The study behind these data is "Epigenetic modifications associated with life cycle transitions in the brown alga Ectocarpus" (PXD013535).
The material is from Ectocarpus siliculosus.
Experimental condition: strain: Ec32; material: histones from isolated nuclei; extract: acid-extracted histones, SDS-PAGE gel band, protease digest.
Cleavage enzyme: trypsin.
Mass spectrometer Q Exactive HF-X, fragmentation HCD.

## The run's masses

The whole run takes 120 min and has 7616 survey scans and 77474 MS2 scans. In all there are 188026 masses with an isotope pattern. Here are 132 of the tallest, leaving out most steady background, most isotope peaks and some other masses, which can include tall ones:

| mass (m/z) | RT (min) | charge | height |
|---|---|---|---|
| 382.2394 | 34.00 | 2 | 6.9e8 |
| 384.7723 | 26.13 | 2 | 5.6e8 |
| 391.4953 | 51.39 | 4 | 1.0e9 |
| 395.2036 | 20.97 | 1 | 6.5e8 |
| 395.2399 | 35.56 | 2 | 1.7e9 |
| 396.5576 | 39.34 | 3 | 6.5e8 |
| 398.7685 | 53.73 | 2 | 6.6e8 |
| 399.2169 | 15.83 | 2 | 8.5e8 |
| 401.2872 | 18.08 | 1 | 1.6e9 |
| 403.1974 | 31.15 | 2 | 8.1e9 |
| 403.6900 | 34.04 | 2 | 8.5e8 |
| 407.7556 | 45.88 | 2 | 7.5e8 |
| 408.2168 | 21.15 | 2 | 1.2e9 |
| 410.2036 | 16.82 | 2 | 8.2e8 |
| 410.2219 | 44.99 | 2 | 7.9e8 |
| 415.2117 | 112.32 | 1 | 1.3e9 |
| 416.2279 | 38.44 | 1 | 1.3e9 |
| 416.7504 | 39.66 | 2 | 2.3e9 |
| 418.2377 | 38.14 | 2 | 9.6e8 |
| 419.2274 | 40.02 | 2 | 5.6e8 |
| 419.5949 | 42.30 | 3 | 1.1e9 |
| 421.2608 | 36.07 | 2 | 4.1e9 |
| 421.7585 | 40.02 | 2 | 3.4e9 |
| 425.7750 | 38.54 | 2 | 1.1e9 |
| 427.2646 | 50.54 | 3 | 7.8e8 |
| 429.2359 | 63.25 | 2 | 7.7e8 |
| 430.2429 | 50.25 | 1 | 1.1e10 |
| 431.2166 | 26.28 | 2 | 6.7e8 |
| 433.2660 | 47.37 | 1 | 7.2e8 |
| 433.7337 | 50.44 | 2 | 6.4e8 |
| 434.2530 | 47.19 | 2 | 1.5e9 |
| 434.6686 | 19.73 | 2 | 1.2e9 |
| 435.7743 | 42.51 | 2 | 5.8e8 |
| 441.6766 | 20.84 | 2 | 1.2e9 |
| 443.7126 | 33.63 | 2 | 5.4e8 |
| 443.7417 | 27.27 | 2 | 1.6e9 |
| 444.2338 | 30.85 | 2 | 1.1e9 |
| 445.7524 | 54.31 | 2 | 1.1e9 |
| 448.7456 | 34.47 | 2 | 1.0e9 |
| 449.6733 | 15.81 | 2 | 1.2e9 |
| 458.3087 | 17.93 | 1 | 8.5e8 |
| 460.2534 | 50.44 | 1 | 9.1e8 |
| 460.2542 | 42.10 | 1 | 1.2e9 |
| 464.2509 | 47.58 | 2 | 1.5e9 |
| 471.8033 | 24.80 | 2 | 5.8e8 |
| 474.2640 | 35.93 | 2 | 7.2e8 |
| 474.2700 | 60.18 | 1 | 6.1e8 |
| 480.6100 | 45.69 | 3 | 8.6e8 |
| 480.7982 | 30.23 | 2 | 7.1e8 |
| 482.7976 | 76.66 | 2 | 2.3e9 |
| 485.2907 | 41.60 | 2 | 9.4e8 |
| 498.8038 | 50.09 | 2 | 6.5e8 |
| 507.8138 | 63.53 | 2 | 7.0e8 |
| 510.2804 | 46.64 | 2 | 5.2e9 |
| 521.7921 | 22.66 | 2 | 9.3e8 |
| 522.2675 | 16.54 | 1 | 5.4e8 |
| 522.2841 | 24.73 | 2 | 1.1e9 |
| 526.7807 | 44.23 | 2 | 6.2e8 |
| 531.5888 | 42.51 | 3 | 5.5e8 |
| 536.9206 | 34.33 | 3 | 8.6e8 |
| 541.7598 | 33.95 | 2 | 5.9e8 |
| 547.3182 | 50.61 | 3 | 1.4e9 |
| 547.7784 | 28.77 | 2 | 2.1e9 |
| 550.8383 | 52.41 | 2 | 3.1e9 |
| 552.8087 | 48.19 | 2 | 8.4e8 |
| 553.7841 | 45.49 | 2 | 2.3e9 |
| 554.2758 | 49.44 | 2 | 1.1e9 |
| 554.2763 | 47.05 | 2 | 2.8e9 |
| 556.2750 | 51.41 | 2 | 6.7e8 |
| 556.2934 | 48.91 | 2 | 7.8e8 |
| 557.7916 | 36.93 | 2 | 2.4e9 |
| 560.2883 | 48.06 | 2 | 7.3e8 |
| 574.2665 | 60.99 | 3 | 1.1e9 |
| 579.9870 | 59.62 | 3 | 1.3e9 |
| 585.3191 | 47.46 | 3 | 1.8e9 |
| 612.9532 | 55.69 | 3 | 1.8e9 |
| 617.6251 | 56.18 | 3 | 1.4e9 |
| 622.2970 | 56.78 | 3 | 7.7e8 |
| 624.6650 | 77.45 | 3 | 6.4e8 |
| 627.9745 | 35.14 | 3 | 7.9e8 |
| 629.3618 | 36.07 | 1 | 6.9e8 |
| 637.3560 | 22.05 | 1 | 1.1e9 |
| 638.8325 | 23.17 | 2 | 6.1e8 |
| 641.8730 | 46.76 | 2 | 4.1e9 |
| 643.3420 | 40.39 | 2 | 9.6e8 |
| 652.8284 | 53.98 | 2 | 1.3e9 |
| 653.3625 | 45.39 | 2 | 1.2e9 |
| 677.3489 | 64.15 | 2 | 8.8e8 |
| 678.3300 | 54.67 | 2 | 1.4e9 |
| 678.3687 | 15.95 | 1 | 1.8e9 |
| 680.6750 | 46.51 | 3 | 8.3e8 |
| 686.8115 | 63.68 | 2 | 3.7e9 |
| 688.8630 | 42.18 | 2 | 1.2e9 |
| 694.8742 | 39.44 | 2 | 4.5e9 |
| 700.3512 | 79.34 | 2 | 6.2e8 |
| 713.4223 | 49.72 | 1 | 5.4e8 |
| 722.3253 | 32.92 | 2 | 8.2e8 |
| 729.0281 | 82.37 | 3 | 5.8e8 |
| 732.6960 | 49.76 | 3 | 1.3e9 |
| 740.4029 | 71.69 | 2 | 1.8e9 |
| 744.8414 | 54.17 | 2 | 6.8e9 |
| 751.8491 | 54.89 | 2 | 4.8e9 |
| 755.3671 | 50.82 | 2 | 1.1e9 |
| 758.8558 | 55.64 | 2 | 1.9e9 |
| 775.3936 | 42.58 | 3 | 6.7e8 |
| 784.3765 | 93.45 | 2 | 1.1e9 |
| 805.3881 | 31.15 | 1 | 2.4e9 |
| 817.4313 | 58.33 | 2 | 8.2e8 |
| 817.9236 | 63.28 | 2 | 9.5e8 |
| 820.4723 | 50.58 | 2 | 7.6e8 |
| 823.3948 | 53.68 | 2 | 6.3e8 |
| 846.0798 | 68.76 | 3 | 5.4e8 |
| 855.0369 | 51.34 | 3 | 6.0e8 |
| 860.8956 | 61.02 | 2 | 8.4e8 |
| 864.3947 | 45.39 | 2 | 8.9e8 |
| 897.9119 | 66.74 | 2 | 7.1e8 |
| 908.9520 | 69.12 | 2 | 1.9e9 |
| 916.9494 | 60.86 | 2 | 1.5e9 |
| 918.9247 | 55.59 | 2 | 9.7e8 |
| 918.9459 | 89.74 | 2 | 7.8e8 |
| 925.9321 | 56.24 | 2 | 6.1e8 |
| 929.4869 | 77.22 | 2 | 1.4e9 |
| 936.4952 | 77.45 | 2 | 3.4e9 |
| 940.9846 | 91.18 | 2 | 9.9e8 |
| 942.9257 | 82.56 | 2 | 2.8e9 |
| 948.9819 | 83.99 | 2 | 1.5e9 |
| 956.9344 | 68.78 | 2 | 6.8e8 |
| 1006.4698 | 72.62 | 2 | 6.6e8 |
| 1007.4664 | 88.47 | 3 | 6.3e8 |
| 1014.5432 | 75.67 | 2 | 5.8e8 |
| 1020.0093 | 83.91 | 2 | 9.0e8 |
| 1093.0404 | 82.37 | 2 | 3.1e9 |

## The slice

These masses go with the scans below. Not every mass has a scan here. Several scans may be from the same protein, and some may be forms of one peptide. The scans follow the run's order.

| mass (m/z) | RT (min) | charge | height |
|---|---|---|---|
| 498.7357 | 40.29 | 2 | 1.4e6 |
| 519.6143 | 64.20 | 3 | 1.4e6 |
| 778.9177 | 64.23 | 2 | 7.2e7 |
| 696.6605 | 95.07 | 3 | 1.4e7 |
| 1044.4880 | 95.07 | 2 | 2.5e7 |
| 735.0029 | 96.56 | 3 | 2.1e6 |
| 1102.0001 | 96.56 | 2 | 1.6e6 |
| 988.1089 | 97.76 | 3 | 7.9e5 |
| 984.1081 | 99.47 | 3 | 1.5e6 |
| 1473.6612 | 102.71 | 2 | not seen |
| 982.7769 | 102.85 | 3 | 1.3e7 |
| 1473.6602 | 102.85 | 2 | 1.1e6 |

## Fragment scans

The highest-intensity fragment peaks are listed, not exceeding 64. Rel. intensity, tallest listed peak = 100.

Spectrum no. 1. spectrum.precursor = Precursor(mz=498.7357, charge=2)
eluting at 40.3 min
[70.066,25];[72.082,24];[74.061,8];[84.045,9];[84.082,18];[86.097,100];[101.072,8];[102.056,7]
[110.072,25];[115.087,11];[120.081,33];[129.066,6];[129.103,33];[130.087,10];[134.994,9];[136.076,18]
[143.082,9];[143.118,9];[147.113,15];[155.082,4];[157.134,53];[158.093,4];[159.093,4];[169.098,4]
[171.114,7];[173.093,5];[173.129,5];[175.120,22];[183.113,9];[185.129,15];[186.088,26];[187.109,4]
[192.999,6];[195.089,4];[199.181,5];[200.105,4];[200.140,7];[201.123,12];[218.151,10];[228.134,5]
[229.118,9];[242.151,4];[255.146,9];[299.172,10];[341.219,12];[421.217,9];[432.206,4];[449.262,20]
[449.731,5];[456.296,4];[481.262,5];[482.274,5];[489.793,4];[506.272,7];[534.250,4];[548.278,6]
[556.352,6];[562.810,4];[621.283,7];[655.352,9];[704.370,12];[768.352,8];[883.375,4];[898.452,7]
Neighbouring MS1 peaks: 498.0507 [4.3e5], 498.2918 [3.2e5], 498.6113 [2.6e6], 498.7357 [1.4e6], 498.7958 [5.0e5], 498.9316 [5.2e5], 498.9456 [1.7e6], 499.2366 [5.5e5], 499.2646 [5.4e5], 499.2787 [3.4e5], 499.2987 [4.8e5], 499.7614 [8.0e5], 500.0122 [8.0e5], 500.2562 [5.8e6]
Annotation:
175.120,y1
534.250,y4
621.283,y5
768.352,y6
883.375,y7
229.118,b2
158.093,y1-17
201.123,a2
74.061,imm. T
84.045,imm. E-18
86.097,imm. L/I
102.056,imm. E
120.081,imm. F
Assignment: LDFSTEER
ID confidence: 99%
Probable co-eluting peptide: ALGQIIGHGVANSTR (3+, m/z 498.61): b2 185.129, b3 242.151, y5 548.278, y7 704.370, y9 898.452

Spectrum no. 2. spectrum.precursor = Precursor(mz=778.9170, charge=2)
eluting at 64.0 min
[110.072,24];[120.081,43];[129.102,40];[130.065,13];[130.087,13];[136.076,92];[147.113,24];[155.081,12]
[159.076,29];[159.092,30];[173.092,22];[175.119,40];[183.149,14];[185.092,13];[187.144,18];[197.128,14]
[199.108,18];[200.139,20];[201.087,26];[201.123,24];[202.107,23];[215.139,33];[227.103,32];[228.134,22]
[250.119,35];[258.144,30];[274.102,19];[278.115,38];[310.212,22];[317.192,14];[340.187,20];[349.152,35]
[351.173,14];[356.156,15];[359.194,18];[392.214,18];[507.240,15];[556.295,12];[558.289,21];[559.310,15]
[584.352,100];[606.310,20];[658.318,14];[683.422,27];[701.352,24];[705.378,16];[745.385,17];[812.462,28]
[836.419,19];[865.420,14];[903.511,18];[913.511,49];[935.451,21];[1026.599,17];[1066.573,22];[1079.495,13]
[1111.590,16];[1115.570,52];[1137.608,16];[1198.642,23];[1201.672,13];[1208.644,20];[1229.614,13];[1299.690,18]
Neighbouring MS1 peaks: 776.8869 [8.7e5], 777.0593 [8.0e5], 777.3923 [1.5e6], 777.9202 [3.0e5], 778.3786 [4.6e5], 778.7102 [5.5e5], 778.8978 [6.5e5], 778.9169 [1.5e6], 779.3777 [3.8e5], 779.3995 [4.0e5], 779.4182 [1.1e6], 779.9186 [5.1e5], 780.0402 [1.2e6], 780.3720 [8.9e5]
Annotation:
175.119,y1
317.192,y3
584.352,y6
683.422,y7
812.462,y8
913.511,y9
1026.599,y10
1198.642,y12
1299.690,y13
159.076,b2
258.144,b3
359.194,b4
745.385,b8
274.102,internal TGD
Assignment: SAVTGDLTEVPGIAAR
ID confidence: 99%

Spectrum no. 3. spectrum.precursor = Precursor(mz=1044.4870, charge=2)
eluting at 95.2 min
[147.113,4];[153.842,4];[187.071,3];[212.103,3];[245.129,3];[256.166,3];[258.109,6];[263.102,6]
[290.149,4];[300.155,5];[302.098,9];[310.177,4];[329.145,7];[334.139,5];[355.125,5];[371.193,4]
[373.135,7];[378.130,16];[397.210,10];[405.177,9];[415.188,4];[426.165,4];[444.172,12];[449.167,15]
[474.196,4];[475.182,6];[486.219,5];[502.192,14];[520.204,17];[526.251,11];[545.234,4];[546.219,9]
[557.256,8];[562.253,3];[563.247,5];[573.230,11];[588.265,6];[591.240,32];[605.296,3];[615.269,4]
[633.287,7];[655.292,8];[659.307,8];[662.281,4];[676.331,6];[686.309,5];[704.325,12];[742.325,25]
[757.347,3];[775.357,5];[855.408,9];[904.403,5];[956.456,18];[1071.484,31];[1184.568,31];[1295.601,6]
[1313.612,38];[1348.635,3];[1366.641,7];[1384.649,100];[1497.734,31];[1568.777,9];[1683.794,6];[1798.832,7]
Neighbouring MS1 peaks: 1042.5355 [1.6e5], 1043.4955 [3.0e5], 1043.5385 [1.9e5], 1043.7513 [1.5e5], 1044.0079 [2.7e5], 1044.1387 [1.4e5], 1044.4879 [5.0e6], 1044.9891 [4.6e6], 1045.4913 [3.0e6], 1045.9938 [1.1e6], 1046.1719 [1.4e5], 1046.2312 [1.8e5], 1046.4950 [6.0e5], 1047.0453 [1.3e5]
Annotation:
147.113,y1
310.177,y2
397.210,y3
526.251,y4
655.292,y5
742.325,y6
855.408,y7
956.456,y8
1071.484,y9
1184.568,y10
1313.612,y11
1384.649,y12
1497.734,y13
1568.777,y14
1683.794,y15
1798.832,y16
290.149,b3
405.177,b4
520.204,b5
591.240,b6
704.325,b7
775.357,b8
904.403,b9
1295.601,y11-18
1366.641,y12-18
502.192,b5-18
573.230,b6-18
686.309,b7-18
757.347,b8-18
563.247,a6
676.331,a7
187.071,internal DA
256.166,internal AIA
263.102,internal FD
300.155,internal DAI
302.098,internal DDA
334.139,internal AFD
371.193,internal DAIA
378.130,internal FDD
449.167,internal AFDD
Assignment: AAFDDAIAELDTLSEESYK
ID confidence: 99%

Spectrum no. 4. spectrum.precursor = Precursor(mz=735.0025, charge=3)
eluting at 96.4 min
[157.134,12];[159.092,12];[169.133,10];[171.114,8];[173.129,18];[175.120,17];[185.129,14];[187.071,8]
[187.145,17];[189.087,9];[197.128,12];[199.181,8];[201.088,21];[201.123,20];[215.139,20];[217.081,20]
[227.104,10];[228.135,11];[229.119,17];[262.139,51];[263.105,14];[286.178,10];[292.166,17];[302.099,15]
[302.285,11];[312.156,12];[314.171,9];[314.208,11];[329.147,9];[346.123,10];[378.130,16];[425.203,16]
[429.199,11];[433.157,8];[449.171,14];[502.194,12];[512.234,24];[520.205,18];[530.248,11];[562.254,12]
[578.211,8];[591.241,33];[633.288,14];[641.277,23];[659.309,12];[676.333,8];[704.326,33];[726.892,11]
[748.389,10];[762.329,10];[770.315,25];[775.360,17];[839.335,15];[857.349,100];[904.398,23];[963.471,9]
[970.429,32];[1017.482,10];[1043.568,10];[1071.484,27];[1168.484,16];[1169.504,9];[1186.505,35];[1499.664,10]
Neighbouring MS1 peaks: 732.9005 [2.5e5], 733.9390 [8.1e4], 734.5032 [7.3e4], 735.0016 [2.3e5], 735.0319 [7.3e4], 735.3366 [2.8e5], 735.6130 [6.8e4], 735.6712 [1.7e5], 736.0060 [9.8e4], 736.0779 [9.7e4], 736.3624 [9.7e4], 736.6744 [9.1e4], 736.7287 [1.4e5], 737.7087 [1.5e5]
Compared with scan 3, the neutral mass is about 115.03 Da heavier. The peaks in common include that scan's b5, b6, b7, b8 and b9. Moved by the same mass: that scan's y1 to 262.139 (y2 here), y2 to 425.203 (y3 here), y3 to 512.234 (y4 here), y4 to 641.277 (y5 here), y5 to 770.315 (y6 here).
Annotation:
262.139,y2
425.203,y3
512.234,y4
641.277,y5
770.315,y6
857.349,y7
970.429,y8
1071.484,y9
1186.505,y10
1499.664,y13
520.205,b5
591.241,b6
704.326,b7
775.360,b8
904.398,b9
1017.482,b10
839.335,y7-18
1168.484,y10-18
502.194,b5-18
676.333,a7
157.134,internal AI-28
173.129,internal LS-28
185.129,internal AI
187.071,internal DA
187.145,internal TL-28
189.087,internal DT-28
197.128,internal TL-18
201.088,internal AE
201.123,internal LS
215.139,internal TL
217.081,internal DT
229.119,internal LD
292.166,internal YK
302.099,internal DDA
314.171,internal IAE
346.123,internal SEE
378.130,internal FDD
429.199,internal AELD
433.157,internal SEES
Assignment: AAFDDAIAELDTLSEESYKD
ID confidence: 99%

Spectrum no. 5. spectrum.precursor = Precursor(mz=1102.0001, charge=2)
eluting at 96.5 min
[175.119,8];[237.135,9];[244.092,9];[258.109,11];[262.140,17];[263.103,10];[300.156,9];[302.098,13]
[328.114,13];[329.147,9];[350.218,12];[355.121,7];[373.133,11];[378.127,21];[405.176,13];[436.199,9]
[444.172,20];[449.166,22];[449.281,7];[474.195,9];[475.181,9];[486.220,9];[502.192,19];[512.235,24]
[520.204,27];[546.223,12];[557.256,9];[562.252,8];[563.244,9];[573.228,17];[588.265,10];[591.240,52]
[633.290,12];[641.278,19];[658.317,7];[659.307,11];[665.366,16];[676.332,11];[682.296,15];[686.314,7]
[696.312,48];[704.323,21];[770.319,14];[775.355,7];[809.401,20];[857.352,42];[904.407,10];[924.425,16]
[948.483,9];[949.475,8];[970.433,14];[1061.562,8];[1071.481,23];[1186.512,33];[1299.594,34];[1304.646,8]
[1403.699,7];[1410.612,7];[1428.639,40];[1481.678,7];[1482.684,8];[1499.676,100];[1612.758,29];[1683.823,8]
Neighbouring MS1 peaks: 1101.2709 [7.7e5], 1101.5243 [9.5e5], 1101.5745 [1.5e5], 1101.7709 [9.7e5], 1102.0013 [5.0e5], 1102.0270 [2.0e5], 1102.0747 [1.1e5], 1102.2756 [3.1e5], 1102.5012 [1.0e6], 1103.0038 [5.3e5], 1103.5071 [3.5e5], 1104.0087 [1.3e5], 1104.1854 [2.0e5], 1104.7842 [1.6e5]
Same neutral mass as scan 4, in a different charge state and at about the same time. The peaks in common include scan 4's y4, y5, y6, y7, y8, y9, y10 and y13.
Annotation:
262.140,y2
512.235,y4
641.278,y5
770.319,y6
857.352,y7
970.433,y8
1071.481,y9
1186.512,y10
1299.594,y11
1428.639,y12
1499.676,y13
1612.758,y14
405.176,b4
520.204,b5
591.240,b6
704.323,b7
775.355,b8
904.407,b9
502.192,b5-18
573.228,b6-18
686.314,b7-18
563.244,a6
676.332,a7
263.103,internal FD
300.156,internal DAI
302.098,internal DDA
378.127,internal FDD
449.166,internal AFDD
Assignment: AAFDDAIAELDTLSEESYKD
ID confidence: 99%

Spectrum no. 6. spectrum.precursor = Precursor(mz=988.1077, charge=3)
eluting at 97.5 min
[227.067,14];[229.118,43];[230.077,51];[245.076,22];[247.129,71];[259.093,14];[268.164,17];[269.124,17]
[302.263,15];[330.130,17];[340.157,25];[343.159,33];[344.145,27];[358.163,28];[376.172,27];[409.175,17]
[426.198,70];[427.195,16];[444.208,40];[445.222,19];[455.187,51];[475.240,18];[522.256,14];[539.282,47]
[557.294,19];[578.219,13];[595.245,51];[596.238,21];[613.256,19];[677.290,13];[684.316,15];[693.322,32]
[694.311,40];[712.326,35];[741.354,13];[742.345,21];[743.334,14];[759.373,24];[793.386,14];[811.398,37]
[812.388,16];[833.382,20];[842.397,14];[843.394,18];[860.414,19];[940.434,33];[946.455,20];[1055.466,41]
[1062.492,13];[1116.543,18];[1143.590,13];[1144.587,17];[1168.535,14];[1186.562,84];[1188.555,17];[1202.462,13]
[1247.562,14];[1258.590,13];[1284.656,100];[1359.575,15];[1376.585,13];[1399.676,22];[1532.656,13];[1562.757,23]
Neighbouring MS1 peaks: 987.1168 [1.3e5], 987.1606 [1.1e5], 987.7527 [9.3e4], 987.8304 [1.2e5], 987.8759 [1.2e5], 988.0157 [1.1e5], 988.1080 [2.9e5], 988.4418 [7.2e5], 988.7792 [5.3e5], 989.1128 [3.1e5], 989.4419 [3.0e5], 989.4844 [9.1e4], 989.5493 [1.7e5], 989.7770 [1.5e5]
Annotation:
247.129,y2
376.172,y3
475.240,y4
1186.562,y12
230.077,b2
343.159,b3
444.208,b4
557.294,b5
759.373,b6
860.414,b7
1247.562,b11
1376.585,b12
229.118,y2-18
358.163,y3-18
1168.535,y12-18
426.198,b4-18
539.282,b5-18
741.354,b6-18
742.345,b6-17
842.397,b7-18
843.394,b7-17
1359.575,b12-17
227.067,internal ED-18
245.076,internal ED
259.093,internal EE
269.124,internal PGN
330.130,internal EAE
344.145,internal VED
455.187,internal PGNAD
Assignment: DNLTLW[+15.9949]TSDQGEAEEAPGNADGTVVEDL
ID confidence: 40%

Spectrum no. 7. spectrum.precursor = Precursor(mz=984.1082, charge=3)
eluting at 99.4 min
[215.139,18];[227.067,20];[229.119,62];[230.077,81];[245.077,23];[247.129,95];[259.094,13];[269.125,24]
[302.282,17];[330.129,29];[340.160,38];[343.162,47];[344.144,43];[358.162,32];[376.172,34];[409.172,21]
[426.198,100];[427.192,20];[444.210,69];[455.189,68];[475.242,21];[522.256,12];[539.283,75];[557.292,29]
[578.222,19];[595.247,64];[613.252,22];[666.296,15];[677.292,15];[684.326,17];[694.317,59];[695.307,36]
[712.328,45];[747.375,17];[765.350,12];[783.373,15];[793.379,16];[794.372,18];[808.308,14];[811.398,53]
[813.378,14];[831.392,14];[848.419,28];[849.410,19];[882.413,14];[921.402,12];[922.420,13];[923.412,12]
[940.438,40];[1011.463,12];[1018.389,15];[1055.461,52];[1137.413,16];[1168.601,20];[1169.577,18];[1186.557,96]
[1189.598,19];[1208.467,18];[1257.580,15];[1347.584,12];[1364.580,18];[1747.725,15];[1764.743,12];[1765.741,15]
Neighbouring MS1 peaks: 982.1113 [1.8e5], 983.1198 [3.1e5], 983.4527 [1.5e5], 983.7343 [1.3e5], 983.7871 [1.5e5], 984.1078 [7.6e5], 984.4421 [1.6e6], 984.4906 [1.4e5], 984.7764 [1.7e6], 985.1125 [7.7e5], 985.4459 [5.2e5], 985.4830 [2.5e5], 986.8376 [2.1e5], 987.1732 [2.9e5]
Annotation:
247.129,y2
376.172,y3
475.242,y4
1186.557,y12
1257.580,y13
230.077,b2
343.162,b3
444.210,b4
557.292,b5
747.375,b6
848.419,b7
1364.580,b12
1764.743,b16
229.119,y2-18
358.162,y3-18
426.198,b4-18
539.283,b5-18
831.392,b7-17
1347.584,b12-17
1747.725,b16-17
215.139,internal LT
227.067,internal ED-18
245.077,internal ED
259.094,internal EE
269.125,internal PGN
330.129,internal EAE
340.160,internal APGN
344.144,internal VED
455.189,internal PGNAD
1765.741,b16 isotope
Assignment: DNLTLW[+3.9949]TSDQGEAEEAPGNADGTVVEDL
ID confidence: 40%

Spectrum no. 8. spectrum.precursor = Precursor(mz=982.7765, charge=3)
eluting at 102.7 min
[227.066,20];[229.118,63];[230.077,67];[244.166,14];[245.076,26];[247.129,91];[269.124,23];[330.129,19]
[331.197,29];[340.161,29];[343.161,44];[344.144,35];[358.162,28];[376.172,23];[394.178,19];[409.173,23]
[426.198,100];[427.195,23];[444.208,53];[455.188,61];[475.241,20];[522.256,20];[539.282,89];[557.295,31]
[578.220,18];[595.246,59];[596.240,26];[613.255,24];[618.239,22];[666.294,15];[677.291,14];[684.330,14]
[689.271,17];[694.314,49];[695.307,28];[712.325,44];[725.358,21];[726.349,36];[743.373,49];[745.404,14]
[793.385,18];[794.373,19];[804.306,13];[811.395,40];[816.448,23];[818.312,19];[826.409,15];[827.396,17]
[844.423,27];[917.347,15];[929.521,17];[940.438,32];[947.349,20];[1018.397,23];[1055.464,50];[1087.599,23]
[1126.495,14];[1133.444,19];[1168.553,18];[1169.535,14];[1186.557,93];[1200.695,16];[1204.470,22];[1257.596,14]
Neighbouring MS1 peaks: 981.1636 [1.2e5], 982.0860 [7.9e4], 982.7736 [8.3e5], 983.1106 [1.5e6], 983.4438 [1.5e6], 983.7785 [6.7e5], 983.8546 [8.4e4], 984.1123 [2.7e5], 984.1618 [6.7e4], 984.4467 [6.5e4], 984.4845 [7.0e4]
Annotation:
247.129,y2
376.172,y3
475.241,y4
1186.557,y12
1257.596,y13
230.077,b2
343.161,b3
444.208,b4
557.295,b5
743.373,b6
844.423,b7
229.118,y2-18
358.162,y3-18
1168.553,y12-18
1169.535,y12-17
426.198,b4-18
539.282,b5-18
725.358,b6-18
726.349,b6-17
826.409,b7-18
827.396,b7-17
227.066,internal ED-18
245.076,internal ED
269.124,internal PGN
330.129,internal EAE
340.161,internal APGN
344.144,internal VED
455.188,internal PGNAD
Assignment: DNLTLWTSDQGEAEEAPGNADGTVVEDL
ID confidence: 90%

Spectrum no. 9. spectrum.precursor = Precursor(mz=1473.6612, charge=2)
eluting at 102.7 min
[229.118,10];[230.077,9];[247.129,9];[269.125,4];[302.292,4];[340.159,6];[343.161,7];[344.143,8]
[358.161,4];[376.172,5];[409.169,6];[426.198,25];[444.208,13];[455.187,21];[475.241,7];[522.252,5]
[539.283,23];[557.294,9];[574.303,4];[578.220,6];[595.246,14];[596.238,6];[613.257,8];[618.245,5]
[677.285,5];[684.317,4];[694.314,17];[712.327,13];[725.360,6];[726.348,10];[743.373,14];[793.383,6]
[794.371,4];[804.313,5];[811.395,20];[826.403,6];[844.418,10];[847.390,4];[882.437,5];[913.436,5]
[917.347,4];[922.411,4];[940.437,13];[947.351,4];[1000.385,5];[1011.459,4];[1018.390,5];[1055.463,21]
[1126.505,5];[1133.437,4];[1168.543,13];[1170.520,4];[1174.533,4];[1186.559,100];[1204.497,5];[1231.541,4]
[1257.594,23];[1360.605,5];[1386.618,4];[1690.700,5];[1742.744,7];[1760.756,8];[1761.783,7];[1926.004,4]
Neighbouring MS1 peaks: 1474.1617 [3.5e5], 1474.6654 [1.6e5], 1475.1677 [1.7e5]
Same neutral mass as scan 8, at another charge and at about the same time. Shared peaks include that scan's b5, b6, b7, y2, y3, y4, y12 and y13.
Annotation:
247.129,y2
376.172,y3
475.241,y4
574.303,y5
1186.559,y12
1257.594,y13
230.077,b2
343.161,b3
444.208,b4
557.294,b5
743.373,b6
844.418,b7
1174.533,b10
1360.605,b12
1760.756,b16
229.118,y2-18
358.161,y3-18
1168.543,y12-18
426.198,b4-18
539.283,b5-18
725.360,b6-18
726.348,b6-17
826.403,b7-18
913.436,b8-18
1742.744,b16-18
269.125,internal PGN
340.159,internal APGN
344.143,internal VED
455.187,internal PGNAD
Assignment: DNLTLWTSDQGEAEEAPGNADGTVVEDL
ID confidence: 99%

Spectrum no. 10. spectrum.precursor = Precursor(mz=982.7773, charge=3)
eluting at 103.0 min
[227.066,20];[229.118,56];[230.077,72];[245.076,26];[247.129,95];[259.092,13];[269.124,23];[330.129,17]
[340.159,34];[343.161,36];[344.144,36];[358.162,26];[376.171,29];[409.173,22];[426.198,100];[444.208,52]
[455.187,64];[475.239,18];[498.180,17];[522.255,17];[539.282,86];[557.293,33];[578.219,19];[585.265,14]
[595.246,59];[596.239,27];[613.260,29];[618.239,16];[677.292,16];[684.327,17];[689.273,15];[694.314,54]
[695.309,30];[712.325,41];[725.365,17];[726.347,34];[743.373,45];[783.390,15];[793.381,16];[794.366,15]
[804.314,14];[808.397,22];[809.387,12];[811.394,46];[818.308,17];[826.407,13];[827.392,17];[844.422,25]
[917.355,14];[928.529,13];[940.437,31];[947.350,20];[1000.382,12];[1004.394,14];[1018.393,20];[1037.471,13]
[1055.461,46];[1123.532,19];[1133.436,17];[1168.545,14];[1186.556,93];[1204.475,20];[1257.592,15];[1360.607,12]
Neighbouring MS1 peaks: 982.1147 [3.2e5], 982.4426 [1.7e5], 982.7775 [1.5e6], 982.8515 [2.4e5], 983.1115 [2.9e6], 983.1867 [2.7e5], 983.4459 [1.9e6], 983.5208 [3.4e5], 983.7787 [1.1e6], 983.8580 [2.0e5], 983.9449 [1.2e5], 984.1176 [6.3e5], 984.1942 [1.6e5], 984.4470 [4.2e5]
Same neutral mass as scan 9, in a different charge state and at about the same time. Shared peaks include scan 9's b6, b7, b12, y2, y3, y4, y12 and y13.
Annotation:
247.129,y2
376.171,y3
475.239,y4
1186.556,y12
1257.592,y13
230.077,b2
343.161,b3
444.208,b4
557.293,b5
743.373,b6
844.422,b7
1360.607,b12
229.118,y2-18
358.162,y3-18
1168.545,y12-18
426.198,b4-18
539.282,b5-18
725.365,b6-18
726.347,b6-17
826.407,b7-18
827.392,b7-17
227.066,internal ED-18
245.076,internal ED
259.092,internal EE
269.124,internal PGN
330.129,internal EAE
340.159,internal APGN
344.144,internal VED
455.187,internal PGNAD
Assignment: DNLTLWTSDQGEAEEAPGNADGTVVEDL
ID confidence: 90%

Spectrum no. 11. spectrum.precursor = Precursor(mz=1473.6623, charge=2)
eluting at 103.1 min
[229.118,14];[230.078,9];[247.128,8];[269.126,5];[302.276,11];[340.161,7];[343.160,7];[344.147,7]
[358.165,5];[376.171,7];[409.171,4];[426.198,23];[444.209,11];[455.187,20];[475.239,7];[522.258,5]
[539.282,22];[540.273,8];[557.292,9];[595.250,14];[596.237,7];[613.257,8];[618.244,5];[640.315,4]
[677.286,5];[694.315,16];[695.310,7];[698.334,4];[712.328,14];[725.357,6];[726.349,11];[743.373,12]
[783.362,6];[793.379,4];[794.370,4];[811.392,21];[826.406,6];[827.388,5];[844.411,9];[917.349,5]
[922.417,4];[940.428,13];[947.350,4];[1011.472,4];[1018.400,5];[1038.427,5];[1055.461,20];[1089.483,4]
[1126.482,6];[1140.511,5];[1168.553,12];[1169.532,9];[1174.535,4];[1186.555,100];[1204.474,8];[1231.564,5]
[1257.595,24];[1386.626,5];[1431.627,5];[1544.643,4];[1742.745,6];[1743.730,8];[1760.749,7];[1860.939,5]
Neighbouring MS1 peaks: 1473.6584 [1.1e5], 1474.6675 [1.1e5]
The same neutral mass as scan 10, in a different charge state and at about the same time. The peaks in common include scan 10's b5, b6, b7, y2, y3, y4, y12 and y13.
Annotation:
247.128,y2
376.171,y3
475.239,y4
1186.555,y12
1257.595,y13
1386.626,y14
230.078,b2
343.160,b3
444.209,b4
557.292,b5
743.373,b6
844.411,b7
1174.535,b10
1231.564,b11
1431.627,b13
1760.749,b16
229.118,y2-18
358.165,y3-18
1168.553,y12-18
1169.532,y12-17
426.198,b4-18
539.282,b5-18
540.273,b5-17
725.357,b6-18
726.349,b6-17
826.406,b7-18
827.388,b7-17
1742.745,b16-18
1743.730,b16-17
269.126,internal PGN
340.161,internal APGN
344.147,internal VED
455.187,internal PGNAD
Assignment: DNLTLWTSDQGEAEEAPGNADGTVVEDL
ID confidence: 99%

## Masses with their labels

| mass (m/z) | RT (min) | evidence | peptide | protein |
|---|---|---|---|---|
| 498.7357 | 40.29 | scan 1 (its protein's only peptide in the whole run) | LDFSTEER | Plastid lipid-associated protein/fibrillin conserved domain-containing protein (D7FT93) (rests on one peptide) |
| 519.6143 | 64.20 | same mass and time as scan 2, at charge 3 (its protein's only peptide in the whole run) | SAVTGDLTEVPGIAAR | Uncharacterized protein (D7FQ44) (rests on one peptide) |
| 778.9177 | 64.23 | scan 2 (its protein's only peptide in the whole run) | SAVTGDLTEVPGIAAR | Uncharacterized protein (D7FQ44) (rests on one peptide) |
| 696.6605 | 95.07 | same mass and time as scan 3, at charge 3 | AAFDDAIAELDTLSEESYK | 14-3-3-like protein (D7FN58) |
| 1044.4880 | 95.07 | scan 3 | AAFDDAIAELDTLSEESYK | 14-3-3-like protein (D7FN58) |
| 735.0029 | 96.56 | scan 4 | AAFDDAIAELDTLSEESYKD | 14-3-3-like protein (D7FN58) |
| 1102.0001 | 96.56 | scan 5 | AAFDDAIAELDTLSEESYKD | 14-3-3-like protein (D7FN58) |
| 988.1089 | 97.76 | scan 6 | DNLTLW[+15.9949]TSDQGEAEEAPGNADGTVVEDL (only a guess) | 14-3-3-like protein (D7FN58), if the peptide is right |
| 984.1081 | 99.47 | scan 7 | DNLTLW[+3.9949]TSDQGEAEEAPGNADGTVVEDL (only a guess) | 14-3-3-like protein (D7FN58), if the peptide is right |
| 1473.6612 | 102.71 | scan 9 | DNLTLWTSDQGEAEEAPGNADGTVVEDL | 14-3-3-like protein (D7FN58) |
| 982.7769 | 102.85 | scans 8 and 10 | DNLTLWTSDQGEAEEAPGNADGTVVEDL | 14-3-3-like protein (D7FN58) |
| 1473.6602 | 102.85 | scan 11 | DNLTLWTSDQGEAEEAPGNADGTVVEDL | 14-3-3-like protein (D7FN58) |

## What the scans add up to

- Scans 3, 4, 5, 8, 9, 10 and 11: 3 peptides of 14-3-3-like protein (1433:1, D7FN58). These scans cover residues 194-213 and 223-250 of its 250 residues. Scans 6 and 7 may belong here too.